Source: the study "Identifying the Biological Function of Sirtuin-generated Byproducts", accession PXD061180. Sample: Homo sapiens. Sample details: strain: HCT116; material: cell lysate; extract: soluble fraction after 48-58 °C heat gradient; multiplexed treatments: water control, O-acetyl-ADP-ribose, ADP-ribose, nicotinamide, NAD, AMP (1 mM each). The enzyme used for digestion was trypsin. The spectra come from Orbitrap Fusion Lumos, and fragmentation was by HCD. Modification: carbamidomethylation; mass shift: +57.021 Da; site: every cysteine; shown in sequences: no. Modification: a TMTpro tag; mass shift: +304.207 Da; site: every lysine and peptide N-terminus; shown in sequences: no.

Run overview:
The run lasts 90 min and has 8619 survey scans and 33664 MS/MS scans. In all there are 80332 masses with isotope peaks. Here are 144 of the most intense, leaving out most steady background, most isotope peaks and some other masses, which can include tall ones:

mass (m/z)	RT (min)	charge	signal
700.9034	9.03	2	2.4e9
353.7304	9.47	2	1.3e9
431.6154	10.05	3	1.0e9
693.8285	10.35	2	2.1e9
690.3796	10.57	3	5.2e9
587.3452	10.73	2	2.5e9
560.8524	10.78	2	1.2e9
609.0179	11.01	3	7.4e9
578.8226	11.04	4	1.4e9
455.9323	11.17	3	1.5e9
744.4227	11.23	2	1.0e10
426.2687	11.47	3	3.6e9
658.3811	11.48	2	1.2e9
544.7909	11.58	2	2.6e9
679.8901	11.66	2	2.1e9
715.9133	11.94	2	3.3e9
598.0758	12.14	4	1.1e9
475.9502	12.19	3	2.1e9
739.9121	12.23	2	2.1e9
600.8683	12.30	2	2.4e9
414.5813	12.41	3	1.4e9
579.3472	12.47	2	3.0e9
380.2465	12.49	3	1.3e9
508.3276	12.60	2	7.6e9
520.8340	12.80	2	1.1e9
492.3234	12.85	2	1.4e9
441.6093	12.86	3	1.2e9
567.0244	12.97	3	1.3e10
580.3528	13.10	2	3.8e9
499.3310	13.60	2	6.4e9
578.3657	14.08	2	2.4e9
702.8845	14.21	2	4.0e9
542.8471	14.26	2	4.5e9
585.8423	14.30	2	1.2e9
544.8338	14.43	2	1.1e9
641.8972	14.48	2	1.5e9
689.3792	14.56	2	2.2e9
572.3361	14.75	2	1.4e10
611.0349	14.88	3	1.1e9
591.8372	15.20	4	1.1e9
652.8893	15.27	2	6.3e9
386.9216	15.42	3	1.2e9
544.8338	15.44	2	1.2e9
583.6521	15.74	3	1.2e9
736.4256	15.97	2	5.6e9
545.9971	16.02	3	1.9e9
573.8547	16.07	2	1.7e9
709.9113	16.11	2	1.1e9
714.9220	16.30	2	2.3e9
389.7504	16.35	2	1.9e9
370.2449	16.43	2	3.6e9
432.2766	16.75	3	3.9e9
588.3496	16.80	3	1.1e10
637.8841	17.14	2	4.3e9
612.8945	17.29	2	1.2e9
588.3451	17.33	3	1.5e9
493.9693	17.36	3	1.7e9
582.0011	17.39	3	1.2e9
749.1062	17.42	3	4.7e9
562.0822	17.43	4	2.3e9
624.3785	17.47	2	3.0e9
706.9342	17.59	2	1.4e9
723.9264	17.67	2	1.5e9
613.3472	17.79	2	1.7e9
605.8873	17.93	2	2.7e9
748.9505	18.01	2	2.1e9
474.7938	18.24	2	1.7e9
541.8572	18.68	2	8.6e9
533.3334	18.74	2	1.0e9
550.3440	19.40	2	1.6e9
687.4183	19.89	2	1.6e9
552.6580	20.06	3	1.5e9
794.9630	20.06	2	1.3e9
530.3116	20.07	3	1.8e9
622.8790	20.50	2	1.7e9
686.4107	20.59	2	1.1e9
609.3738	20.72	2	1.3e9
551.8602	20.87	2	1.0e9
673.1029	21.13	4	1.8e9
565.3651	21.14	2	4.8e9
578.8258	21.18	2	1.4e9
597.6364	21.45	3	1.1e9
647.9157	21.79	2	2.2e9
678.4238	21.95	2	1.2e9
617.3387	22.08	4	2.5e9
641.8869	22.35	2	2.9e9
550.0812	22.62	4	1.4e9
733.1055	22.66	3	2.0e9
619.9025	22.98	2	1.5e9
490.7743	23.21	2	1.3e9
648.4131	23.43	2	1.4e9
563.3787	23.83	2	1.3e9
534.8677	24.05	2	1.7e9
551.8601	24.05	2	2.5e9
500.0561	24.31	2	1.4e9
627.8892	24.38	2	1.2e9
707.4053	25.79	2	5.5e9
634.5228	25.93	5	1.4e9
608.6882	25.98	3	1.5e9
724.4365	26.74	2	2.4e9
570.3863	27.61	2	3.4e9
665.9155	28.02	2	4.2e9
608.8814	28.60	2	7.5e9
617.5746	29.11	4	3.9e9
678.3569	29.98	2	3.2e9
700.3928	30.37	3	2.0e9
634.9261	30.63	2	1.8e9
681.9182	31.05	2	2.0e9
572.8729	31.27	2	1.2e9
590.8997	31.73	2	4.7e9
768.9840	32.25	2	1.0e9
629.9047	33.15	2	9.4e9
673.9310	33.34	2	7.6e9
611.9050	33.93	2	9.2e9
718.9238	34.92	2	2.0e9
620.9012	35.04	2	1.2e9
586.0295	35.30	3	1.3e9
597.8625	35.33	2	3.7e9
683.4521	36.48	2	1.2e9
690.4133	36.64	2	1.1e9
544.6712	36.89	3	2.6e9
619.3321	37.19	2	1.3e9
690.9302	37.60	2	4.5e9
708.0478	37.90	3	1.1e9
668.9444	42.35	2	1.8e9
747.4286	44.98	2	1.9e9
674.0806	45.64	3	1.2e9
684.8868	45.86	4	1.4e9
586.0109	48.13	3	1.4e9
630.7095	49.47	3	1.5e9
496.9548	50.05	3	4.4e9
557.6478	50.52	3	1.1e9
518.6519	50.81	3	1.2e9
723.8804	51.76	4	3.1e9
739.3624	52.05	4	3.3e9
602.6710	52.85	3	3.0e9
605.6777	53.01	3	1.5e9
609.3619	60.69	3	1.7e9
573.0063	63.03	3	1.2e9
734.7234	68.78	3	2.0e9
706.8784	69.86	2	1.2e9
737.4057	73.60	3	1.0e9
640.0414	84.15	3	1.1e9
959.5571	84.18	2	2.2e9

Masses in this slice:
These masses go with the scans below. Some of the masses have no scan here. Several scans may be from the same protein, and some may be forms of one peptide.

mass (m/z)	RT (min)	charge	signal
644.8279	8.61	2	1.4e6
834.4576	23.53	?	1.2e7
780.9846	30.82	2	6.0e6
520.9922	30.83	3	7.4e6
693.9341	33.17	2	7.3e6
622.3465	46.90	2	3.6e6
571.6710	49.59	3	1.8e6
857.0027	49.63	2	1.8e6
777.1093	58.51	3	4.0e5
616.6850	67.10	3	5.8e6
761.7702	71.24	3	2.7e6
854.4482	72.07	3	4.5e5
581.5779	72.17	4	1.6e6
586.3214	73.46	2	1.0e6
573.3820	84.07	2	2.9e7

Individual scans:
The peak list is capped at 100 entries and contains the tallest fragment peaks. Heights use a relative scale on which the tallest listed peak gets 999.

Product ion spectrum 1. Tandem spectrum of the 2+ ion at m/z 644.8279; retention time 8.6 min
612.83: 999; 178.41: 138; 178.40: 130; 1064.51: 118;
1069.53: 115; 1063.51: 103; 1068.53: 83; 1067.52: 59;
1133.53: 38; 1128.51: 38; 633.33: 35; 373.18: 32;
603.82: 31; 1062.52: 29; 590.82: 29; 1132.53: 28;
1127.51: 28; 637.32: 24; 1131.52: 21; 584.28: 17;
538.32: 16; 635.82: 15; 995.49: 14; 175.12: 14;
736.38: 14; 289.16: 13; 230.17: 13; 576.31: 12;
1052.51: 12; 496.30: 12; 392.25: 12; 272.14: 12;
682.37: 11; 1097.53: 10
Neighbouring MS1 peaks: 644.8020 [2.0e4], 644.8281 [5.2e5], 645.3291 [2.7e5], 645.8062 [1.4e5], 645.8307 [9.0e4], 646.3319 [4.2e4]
Peaks accounted for:
175.12  y_1
272.14  y_3-17
289.16  y_3
373.18  y_4-17
392.25  b_1
538.32  a_3
576.31  y_6
612.83  prec-64^2+
635.82  prec-18^2+
736.38  b_5-64
Interpretation: SSSM(ox)SVTGGR
Confidence: strong, 90%

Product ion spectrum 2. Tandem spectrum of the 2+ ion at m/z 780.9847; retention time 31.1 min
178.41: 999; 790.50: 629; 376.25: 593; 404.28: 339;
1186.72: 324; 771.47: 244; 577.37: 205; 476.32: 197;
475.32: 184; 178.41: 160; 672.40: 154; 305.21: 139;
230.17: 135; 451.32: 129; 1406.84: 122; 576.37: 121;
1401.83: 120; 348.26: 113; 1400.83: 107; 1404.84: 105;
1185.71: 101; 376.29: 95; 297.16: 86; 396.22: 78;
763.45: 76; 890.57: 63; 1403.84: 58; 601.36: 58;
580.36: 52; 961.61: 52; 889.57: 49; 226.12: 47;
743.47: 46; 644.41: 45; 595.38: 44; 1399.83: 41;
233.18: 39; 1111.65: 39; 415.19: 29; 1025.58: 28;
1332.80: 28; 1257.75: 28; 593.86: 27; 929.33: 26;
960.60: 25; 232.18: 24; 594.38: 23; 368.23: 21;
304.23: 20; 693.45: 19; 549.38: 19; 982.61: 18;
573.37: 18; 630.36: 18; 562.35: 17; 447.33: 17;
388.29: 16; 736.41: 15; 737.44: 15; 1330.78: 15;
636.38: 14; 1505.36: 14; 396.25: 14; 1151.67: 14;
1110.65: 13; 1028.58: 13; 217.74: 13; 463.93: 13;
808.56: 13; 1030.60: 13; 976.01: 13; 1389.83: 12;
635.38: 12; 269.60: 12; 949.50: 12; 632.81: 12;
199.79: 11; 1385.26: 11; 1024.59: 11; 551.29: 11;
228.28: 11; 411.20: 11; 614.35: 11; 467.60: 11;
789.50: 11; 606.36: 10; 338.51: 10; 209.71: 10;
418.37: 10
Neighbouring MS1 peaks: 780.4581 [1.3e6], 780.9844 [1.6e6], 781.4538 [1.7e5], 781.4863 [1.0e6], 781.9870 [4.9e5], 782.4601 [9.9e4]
Peaks accounted for:
297.16  internal PQA
305.21  tag ion
348.26  a_1
376.25  b_1
396.22  internal PQAV
451.32  y_1
562.35  y_2-18
573.37  a_3
580.36  y_2
601.36  b_3
606.36  internal PQAVPL
644.41  a_4
672.40  b_4
693.45  y_3
743.47  a_5
771.47  b_5
790.50  y_4
889.57  y_5
960.60  y_6
1110.65  b_8
1185.71  y_8
Interpretation: APQAVPLEK
Confidence: very strong, 99%

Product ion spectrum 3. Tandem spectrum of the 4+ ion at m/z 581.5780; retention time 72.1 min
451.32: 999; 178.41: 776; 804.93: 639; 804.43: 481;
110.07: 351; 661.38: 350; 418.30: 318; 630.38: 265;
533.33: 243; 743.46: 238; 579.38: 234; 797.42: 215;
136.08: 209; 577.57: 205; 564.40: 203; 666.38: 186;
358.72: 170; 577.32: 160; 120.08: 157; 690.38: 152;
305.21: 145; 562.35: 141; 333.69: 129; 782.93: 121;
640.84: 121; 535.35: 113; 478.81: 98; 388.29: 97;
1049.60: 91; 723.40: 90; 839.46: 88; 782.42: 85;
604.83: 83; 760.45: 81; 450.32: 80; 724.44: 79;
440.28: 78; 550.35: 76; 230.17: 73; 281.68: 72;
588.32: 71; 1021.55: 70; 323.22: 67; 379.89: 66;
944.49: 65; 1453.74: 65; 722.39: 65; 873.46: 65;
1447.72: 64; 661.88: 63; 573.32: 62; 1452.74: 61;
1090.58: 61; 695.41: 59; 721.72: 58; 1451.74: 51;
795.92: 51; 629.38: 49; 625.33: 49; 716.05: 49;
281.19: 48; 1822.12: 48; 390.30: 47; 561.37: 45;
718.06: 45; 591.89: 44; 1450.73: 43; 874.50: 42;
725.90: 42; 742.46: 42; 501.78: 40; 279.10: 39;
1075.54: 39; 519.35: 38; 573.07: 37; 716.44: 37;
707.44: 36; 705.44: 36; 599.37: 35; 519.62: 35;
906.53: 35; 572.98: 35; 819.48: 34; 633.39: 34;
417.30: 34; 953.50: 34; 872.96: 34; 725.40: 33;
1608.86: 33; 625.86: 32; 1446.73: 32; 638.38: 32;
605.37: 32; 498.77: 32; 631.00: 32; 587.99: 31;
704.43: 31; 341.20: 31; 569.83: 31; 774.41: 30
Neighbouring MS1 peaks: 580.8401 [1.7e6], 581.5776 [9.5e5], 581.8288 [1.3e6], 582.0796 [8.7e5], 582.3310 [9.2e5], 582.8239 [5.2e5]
Peaks accounted for:
110.07  imm. H
281.68  y_2-17^2+
305.21  tag ion
358.72  y_3^2+
390.30  a_1
418.30  b_1
451.32  y_1
533.33  b_2
561.37  y_2-18
562.35  y_2-17
577.32  prec-17^4+
577.57  prec-17^4+ 13C
579.38  y_2
604.83  y_7^2+
633.39  a_3
661.38  b_3
716.44  y_3
725.40  y_9^2+
725.90  y_9^2+ 13C
760.45  b_4
782.42  y_10^2+
782.93  y_10^2+ 13C
872.96  b_12^2+
873.46  b_12^2+ 13C
874.50  b_5
944.49  y_13-18^2+
953.50  y_13^2+
Interpretation: IDQVNQLLELDHQK and a sodium ion in place of a proton (+21.982 Da), position not fixed by the fragments
Confidence: strong, 90%

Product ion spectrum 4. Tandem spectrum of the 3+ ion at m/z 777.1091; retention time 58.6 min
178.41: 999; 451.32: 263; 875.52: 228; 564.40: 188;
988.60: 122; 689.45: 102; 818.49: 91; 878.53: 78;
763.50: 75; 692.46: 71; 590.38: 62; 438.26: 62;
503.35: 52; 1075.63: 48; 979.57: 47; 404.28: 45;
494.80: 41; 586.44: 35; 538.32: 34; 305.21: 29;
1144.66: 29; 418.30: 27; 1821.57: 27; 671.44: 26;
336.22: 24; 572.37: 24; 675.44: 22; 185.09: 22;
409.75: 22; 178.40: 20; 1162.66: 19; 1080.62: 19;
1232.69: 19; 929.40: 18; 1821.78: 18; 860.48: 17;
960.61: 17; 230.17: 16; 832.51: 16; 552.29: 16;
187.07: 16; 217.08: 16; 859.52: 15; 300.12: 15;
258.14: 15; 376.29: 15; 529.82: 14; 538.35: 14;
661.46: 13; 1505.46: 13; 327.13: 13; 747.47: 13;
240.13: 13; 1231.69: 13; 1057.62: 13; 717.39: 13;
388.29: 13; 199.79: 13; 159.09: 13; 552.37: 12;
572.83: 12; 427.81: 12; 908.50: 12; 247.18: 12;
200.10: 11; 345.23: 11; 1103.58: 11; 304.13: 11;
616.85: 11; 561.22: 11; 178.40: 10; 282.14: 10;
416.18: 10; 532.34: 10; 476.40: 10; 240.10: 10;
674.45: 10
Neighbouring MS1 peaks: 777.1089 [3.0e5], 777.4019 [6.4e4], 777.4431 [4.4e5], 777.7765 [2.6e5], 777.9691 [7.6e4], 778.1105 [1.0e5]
Peaks accounted for:
187.07  internal EG
200.10  internal AQ
217.08  internal TD
240.13  internal GLS-18
258.14  internal GLS
305.21  tag ion
376.29  a_1
404.28  b_1
416.18  internal TDAQ
451.32  y_1
503.35  b_2
564.40  y_2
572.37  b_3-18
590.38  b_3
661.46  a_4
671.44  b_4-18
674.45  y_3-18
675.44  y_3-17
689.45  b_4
692.46  y_3
763.50  y_4
818.49  b_5
875.52  b_6
878.53  y_5
960.61  a_7
979.57  y_6
988.60  b_7
1057.62  b_8-18
1075.63  b_8
1080.62  y_7
1144.66  b_9-18
1162.66  b_9
1231.69  b_10-18
1232.69  b_10-18 13C
Interpretation: VVSVEGLSSSTTDAQLK
Confidence: very strong, 99%

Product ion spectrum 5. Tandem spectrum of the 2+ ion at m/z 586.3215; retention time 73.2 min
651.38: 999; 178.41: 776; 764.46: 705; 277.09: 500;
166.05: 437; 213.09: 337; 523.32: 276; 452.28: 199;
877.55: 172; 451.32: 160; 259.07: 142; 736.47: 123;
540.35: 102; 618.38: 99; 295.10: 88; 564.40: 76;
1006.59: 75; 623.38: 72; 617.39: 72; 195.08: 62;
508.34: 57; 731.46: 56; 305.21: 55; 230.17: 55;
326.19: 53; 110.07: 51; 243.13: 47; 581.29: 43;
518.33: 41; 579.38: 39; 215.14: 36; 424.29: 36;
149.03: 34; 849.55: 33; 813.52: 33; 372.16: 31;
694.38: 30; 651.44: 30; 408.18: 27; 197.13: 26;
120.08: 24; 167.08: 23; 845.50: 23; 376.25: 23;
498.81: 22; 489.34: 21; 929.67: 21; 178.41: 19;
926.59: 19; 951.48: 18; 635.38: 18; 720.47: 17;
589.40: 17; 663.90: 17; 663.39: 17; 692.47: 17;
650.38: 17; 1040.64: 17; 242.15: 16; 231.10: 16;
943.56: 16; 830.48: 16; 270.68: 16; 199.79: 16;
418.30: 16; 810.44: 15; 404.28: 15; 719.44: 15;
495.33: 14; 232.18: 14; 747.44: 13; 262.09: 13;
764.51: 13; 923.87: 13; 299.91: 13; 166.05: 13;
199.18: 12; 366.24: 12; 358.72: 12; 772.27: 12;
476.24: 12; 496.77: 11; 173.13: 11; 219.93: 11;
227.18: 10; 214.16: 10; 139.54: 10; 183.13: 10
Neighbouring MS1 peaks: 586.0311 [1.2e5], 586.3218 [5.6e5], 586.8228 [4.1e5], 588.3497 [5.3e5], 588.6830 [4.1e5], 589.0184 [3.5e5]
Peaks accounted for:
120.08  imm. F
166.05  y_1
199.18  internal LL-28
214.16  internal QL-28
215.14  internal LE-28
227.18  internal LL
231.10  y_2-64
242.15  internal QL
243.13  internal LE
277.09  y_2-18
295.10  y_2
305.21  tag ion
408.18  y_3
424.29  a_1
452.28  b_1
495.33  a_2
523.32  b_2
623.38  a_3
651.38  b_3
736.47  a_4
747.44  b_4-17
764.46  b_4
849.55  a_5
877.55  b_5
1006.59  b_6
Interpretation: FAQLLEM(ox)
Confidence: very strong, 99%

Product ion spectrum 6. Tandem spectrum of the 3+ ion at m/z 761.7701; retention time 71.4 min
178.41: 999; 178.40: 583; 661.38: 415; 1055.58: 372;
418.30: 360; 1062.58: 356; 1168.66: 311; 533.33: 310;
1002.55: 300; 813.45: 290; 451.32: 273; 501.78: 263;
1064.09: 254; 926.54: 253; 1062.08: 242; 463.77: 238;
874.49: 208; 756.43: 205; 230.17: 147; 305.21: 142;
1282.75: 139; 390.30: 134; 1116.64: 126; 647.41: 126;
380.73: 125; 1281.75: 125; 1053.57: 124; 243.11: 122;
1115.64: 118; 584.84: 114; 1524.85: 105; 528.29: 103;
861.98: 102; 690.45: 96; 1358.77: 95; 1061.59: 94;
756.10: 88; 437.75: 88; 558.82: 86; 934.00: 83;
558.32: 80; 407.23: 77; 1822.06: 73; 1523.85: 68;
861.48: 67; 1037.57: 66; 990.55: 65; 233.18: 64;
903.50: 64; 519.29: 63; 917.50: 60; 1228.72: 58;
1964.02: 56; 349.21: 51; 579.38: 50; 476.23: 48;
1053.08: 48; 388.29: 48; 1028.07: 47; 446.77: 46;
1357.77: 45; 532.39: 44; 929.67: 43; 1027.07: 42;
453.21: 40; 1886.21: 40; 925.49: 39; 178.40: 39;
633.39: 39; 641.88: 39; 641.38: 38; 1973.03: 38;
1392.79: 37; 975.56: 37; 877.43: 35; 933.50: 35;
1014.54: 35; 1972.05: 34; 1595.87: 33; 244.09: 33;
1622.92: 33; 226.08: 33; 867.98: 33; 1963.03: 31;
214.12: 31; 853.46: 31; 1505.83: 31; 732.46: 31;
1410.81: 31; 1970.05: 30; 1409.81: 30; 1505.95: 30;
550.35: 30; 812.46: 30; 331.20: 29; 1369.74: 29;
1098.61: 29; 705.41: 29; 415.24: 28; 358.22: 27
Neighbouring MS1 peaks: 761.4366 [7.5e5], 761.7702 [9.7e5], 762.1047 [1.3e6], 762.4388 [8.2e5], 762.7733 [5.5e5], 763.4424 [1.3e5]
Compared with scan 3, this peptide measures about 39.99 Da lighter. Recurring here: scan 3's b_1, b_2, b_3, b_5, y_1 and y_2. Shifted by that mass, divided by the ion's charge: that scan's y_7^2+ to 584.84, y_9^2+ to 705.41, y_13^2+ to 933.50.
Peaks accounted for:
214.12  internal VN
243.11  internal NQ
244.09  internal DQ
305.21  tag ion
390.30  a_1
407.23  y_4^2+
418.30  b_1
451.32  y_1
463.77  y_5^2+
476.23  internal LD(-h2o)HQ
519.29  y_6-18^2+
528.29  y_6^2+
533.33  b_2
579.38  y_2
584.84  y_7^2+
633.39  a_3
641.38  y_8^2+
641.88  y_8^2+ 13C
661.38  b_3
705.41  y_9^2+
756.10  prec-17^3+
756.43  prec-17^3+ 13C
813.45  y_4
874.49  b_5
926.54  y_5
933.50  y_13^2+
1002.55  b_6
1037.57  y_6-18
1055.58  y_6
1098.61  b_7-17
1115.64  b_7
1116.64  b_7 13C
1168.66  y_7
1228.72  b_8
1281.75  y_8
1282.75  y_8 13C
1357.77  b_9
1392.79  y_9-17
1409.81  y_9
1410.81  y_9 13C
1505.83  y_10-18
1523.85  y_10
1524.85  y_10 13C
1622.92  y_11
Interpretation: IDQVNQLLELD(-h2o)HQK
Confidence: strong, 90%

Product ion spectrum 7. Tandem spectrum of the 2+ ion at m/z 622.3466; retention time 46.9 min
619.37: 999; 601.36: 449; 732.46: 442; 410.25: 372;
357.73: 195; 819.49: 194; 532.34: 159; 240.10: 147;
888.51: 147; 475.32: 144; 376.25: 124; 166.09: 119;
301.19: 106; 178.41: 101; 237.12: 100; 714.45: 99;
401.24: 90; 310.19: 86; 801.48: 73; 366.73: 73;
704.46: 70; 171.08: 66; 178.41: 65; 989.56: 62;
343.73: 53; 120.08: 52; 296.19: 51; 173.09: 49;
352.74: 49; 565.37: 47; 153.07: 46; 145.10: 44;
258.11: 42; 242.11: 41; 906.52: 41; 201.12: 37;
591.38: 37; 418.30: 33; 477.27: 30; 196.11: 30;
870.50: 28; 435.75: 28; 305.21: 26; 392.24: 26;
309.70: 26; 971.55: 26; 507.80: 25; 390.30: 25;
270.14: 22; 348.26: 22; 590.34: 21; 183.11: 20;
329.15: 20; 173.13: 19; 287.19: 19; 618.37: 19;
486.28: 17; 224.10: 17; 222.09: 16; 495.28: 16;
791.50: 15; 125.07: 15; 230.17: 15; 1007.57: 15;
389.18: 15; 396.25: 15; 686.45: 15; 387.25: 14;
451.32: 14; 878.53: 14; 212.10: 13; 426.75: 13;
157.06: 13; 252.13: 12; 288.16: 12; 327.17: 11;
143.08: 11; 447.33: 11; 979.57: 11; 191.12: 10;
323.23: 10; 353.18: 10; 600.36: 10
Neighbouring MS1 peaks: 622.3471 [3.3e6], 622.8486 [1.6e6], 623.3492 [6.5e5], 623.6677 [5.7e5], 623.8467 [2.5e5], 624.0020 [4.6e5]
Peaks accounted for:
120.08  imm. F
145.10  internal TA-28
166.09  y_1
173.09  internal TA
173.13  internal SI-28
183.11  internal SI-18
201.12  internal SI
237.12  y_2
270.14  internal SIS-18
288.16  internal SIS
305.21  tag ion
348.26  a_1
376.25  b_1
447.33  a_2
475.32  b_2
532.34  b_3
591.38  a_4
601.36  b_4-18
619.37  b_4
704.46  a_5
714.45  b_5-18
732.46  b_5
791.50  a_6
801.48  b_6-18
819.49  b_6
878.53  a_7
888.51  b_7-18
906.52  b_7
979.57  a_8
989.56  b_8-18
1007.57  b_8
Interpretation: AVGSISSTAF
Confidence: very strong, 99%

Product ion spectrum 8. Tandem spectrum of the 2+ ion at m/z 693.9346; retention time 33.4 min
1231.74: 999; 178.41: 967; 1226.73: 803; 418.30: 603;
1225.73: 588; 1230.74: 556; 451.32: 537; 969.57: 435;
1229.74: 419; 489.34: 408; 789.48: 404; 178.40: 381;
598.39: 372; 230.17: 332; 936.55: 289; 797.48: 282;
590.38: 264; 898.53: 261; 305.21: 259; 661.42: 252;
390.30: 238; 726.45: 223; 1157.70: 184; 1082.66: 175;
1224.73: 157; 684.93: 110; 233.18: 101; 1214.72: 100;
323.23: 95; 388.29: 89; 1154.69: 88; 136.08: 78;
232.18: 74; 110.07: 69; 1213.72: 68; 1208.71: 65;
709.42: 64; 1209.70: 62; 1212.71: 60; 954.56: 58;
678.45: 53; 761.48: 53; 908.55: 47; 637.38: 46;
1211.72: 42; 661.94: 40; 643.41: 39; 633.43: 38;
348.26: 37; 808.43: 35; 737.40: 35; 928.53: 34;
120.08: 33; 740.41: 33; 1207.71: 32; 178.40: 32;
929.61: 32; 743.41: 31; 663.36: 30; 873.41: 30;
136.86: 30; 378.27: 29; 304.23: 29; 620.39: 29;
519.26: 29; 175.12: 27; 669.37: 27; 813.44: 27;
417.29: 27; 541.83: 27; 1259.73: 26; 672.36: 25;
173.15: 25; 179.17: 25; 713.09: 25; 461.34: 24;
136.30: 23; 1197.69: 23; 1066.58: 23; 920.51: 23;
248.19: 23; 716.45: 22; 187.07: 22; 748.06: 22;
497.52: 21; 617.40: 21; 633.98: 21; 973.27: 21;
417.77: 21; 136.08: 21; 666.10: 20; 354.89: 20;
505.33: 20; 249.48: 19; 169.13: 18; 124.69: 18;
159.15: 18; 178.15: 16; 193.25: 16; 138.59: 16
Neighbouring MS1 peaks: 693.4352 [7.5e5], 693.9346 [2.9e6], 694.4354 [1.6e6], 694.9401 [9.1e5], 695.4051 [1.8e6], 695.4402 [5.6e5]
Peaks accounted for:
120.08  imm. F
305.21  tag ion
390.30  a_1
418.30  b_1
451.32  y_1
461.34  a_2
489.34  b_2
590.38  b_3
598.39  y_2
633.43  a_4
643.41  b_4-18
661.42  b_4
684.93  prec-18^2+
709.42  y_3-17
726.45  y_3
761.48  a_5
789.48  b_5
797.48  y_4
898.53  y_5
908.55  a_6
936.55  b_6
969.57  y_6
Interpretation: LATAQFK
Confidence: very strong, 99%

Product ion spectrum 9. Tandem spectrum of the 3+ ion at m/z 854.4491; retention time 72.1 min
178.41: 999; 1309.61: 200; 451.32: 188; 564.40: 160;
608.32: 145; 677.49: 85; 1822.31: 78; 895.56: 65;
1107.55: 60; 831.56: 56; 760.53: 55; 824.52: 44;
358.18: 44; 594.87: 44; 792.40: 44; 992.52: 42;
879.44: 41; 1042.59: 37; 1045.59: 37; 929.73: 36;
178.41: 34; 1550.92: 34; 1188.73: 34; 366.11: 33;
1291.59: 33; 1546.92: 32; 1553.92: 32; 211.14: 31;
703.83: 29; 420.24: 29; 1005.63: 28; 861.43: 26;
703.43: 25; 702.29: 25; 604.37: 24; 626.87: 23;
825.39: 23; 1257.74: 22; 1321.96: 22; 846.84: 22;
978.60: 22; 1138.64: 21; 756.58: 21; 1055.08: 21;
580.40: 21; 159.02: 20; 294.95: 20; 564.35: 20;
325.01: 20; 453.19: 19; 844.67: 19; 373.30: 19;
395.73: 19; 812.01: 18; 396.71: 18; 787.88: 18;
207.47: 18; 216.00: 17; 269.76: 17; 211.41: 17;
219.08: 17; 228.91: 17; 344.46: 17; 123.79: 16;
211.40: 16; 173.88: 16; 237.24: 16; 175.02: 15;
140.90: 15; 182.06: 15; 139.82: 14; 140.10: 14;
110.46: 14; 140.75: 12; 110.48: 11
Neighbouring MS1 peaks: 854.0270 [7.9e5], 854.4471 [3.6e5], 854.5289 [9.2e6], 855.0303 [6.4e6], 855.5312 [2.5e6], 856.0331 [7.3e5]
Peaks accounted for:
358.18  internal PLM(ox)
366.11  internal M(ox)AM(ox)
420.24  b_1
451.32  y_1
564.40  y_2
594.87  y_8-64^2+
608.32  b_3
626.87  y_8^2+
677.49  y_3
760.53  y_4-64
792.40  b_5
824.52  y_4
831.56  y_5-64
861.43  b_6-18
879.44  b_6
895.56  y_5
978.60  y_6-64
992.52  b_7
1042.59  y_6
1107.55  b_8
1188.73  y_8-64
1291.59  b_10-18
1309.61  b_10
Interpretation: DSTPSSLDSDPLM(ox)AM(ox)LLK
Confidence: very strong, 99%

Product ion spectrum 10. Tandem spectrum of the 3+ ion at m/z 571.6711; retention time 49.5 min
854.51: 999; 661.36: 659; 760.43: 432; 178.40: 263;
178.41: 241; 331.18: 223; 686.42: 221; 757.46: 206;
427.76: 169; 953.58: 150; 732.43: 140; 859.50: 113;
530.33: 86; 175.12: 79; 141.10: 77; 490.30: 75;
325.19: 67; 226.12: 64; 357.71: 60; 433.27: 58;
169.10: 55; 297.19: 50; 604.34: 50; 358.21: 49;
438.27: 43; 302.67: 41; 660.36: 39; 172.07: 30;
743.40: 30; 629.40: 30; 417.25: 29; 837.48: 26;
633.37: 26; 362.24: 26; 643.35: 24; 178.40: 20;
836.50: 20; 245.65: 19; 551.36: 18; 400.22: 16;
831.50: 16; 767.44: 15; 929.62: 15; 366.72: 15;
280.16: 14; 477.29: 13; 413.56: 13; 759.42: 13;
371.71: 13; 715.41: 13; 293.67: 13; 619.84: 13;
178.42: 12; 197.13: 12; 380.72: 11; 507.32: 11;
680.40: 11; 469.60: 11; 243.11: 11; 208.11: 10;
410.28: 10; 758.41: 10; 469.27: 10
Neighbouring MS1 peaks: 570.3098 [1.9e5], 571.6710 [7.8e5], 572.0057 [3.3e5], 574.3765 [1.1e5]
Peaks accounted for:
141.10  internal PA-28
169.10  internal PA
172.07  internal GN
175.12  y_1
197.13  internal VP
226.12  internal PAG
243.11  internal AGN
325.19  internal VPAG
362.24  b_1
400.22  y_3-17
417.25  y_3
427.76  y_8^2+
433.27  b_2
438.27  internal PAGVI
477.29  y_9^2+
490.30  b_3
530.33  y_4
551.36  internal PAGVIL
604.34  b_4
629.40  y_5
633.37  a_5
643.35  b_5-18
661.36  b_5
686.42  y_6
732.43  a_6
743.40  b_6-17
757.46  y_7
760.43  b_6
831.50  a_7
836.50  y_8-18
837.48  y_8-17
854.51  y_8
859.50  b_7
953.58  y_9
Interpretation: GAGNGVVPAGVILER
Confidence: very strong, 99%

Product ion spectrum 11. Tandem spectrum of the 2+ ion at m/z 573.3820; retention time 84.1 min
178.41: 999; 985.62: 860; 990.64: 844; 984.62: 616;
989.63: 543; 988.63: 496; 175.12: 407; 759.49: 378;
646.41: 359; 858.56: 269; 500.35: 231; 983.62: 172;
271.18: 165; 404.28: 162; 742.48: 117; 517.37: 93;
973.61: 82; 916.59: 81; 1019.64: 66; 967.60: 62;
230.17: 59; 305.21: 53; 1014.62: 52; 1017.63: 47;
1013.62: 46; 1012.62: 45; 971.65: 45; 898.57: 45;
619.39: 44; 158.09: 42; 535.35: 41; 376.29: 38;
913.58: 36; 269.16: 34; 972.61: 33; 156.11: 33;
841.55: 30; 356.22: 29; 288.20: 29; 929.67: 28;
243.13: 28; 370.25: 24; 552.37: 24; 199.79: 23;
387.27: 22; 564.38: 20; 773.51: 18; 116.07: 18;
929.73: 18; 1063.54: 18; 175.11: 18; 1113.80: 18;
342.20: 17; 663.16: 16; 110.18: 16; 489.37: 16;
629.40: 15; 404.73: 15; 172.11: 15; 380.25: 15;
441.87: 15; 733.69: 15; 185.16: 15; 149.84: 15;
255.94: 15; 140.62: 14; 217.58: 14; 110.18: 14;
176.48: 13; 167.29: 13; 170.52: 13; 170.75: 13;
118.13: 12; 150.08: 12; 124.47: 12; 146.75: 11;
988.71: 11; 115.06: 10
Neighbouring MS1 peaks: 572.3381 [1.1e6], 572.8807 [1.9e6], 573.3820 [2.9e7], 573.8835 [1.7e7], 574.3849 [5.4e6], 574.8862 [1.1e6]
Peaks accounted for:
158.09  y_1-17
175.12  y_1
271.18  y_2-17
288.20  y_2
305.21  tag ion
342.20  internal ELV
356.22  internal LEL
370.25  y_3-17
376.29  a_1
387.27  y_3
404.28  b_1
489.37  a_2
500.35  y_4
517.37  b_2
564.38  prec-18^2+
629.40  y_5
646.41  b_3
742.48  y_6
759.49  b_4
858.56  b_5
971.65  b_6
Interpretation: VLELVLR
Confidence: very strong, 98%

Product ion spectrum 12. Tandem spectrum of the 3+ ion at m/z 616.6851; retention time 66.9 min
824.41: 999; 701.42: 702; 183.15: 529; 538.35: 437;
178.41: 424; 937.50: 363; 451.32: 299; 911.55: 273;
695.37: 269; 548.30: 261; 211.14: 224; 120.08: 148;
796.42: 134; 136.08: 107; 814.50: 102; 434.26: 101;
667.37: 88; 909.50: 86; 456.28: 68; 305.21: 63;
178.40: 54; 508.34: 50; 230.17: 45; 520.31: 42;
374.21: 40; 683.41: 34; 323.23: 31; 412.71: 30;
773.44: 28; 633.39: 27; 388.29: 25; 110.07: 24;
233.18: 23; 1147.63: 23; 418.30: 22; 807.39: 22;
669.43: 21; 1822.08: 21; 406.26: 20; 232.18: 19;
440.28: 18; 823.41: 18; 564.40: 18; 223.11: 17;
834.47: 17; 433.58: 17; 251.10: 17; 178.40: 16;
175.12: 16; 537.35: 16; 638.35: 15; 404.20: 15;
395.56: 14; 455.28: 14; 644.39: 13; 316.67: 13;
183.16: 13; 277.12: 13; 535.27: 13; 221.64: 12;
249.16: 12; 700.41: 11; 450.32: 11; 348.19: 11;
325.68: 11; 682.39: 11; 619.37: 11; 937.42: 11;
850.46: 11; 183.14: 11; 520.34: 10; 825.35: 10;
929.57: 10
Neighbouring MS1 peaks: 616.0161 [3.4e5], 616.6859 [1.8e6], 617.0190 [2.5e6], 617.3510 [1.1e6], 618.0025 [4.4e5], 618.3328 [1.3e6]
Peaks accounted for:
120.08  imm. F
136.08  imm. Y
183.15  internal IP-28
211.14  internal IP
223.11  internal YS-28
251.10  internal YS
277.12  internal FE
305.21  tag ion
374.21  internal PIY
406.26  a_1
434.26  b_1
451.32  y_1
456.28  y_5^2+
520.31  a_2
520.34  y_2-18
538.35  y_2
548.30  b_2
667.37  a_3
683.41  y_3-18
695.37  b_3
701.42  y_3
796.42  a_4
807.39  b_4-17
814.50  y_4
824.41  b_4
909.50  a_5
911.55  y_5
937.50  b_5
1147.63  b_7
Interpretation: ENFEIPIYSK
Confidence: very strong, 99%

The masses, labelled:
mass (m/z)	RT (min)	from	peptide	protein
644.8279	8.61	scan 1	SSSM(ox)SVTGGR	NAV1
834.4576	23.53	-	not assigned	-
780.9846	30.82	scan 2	APQAVPLEK	MDC1
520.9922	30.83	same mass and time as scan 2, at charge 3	APQAVPLEK	MDC1
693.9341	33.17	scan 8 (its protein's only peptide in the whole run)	LATAQFK	NUF2 (rests on one peptide)
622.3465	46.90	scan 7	AVGSISSTAF	CLUH
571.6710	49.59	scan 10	GAGNGVVPAGVILER	MDC1
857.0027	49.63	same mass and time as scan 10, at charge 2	GAGNGVVPAGVILER	MDC1
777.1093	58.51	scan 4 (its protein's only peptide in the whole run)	VVSVEGLSSSTTDAQLK	RBM33 (rests on one peptide)
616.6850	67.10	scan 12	ENFEIPIYSK	KNL1
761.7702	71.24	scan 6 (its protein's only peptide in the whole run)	IDQVNQLLELD(-h2o)HQK	COPS2 (rests on one peptide)
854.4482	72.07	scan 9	DSTPSSLDSDPLM(ox)AM(ox)LLK	NAV1
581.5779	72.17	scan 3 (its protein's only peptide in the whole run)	IDQVNQLLELDHQK plus a sodium ion in place of a proton (+21.982 Da), site not determined	COPS2 (rests on one peptide)
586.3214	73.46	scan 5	FAQLLEM(ox)	SGSH
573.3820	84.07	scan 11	VLELVLR	CLUH (or a close relative)

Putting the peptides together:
- Scans 1 and 9: 2 peptides of Neuron navigator 1 (NAV1, Q8NEY1). These scans cover residues 679-688 and 1835-1852 of its 1877 residues.
- Scans 2 and 10: 2 peptides of Mediator of DNA damage checkpoint protein 1 (MDC1, Q14676). These scans cover residues 277-291 and 385-393 of its 2089 residues.
- Scans 7 and 11: 2 peptides of Clustered mitochondria protein homolog (CLUH, O75153). These scans cover residues 704-713 and 792-798 of its 1309 residues. 1 of the peptides could also come from a close relative.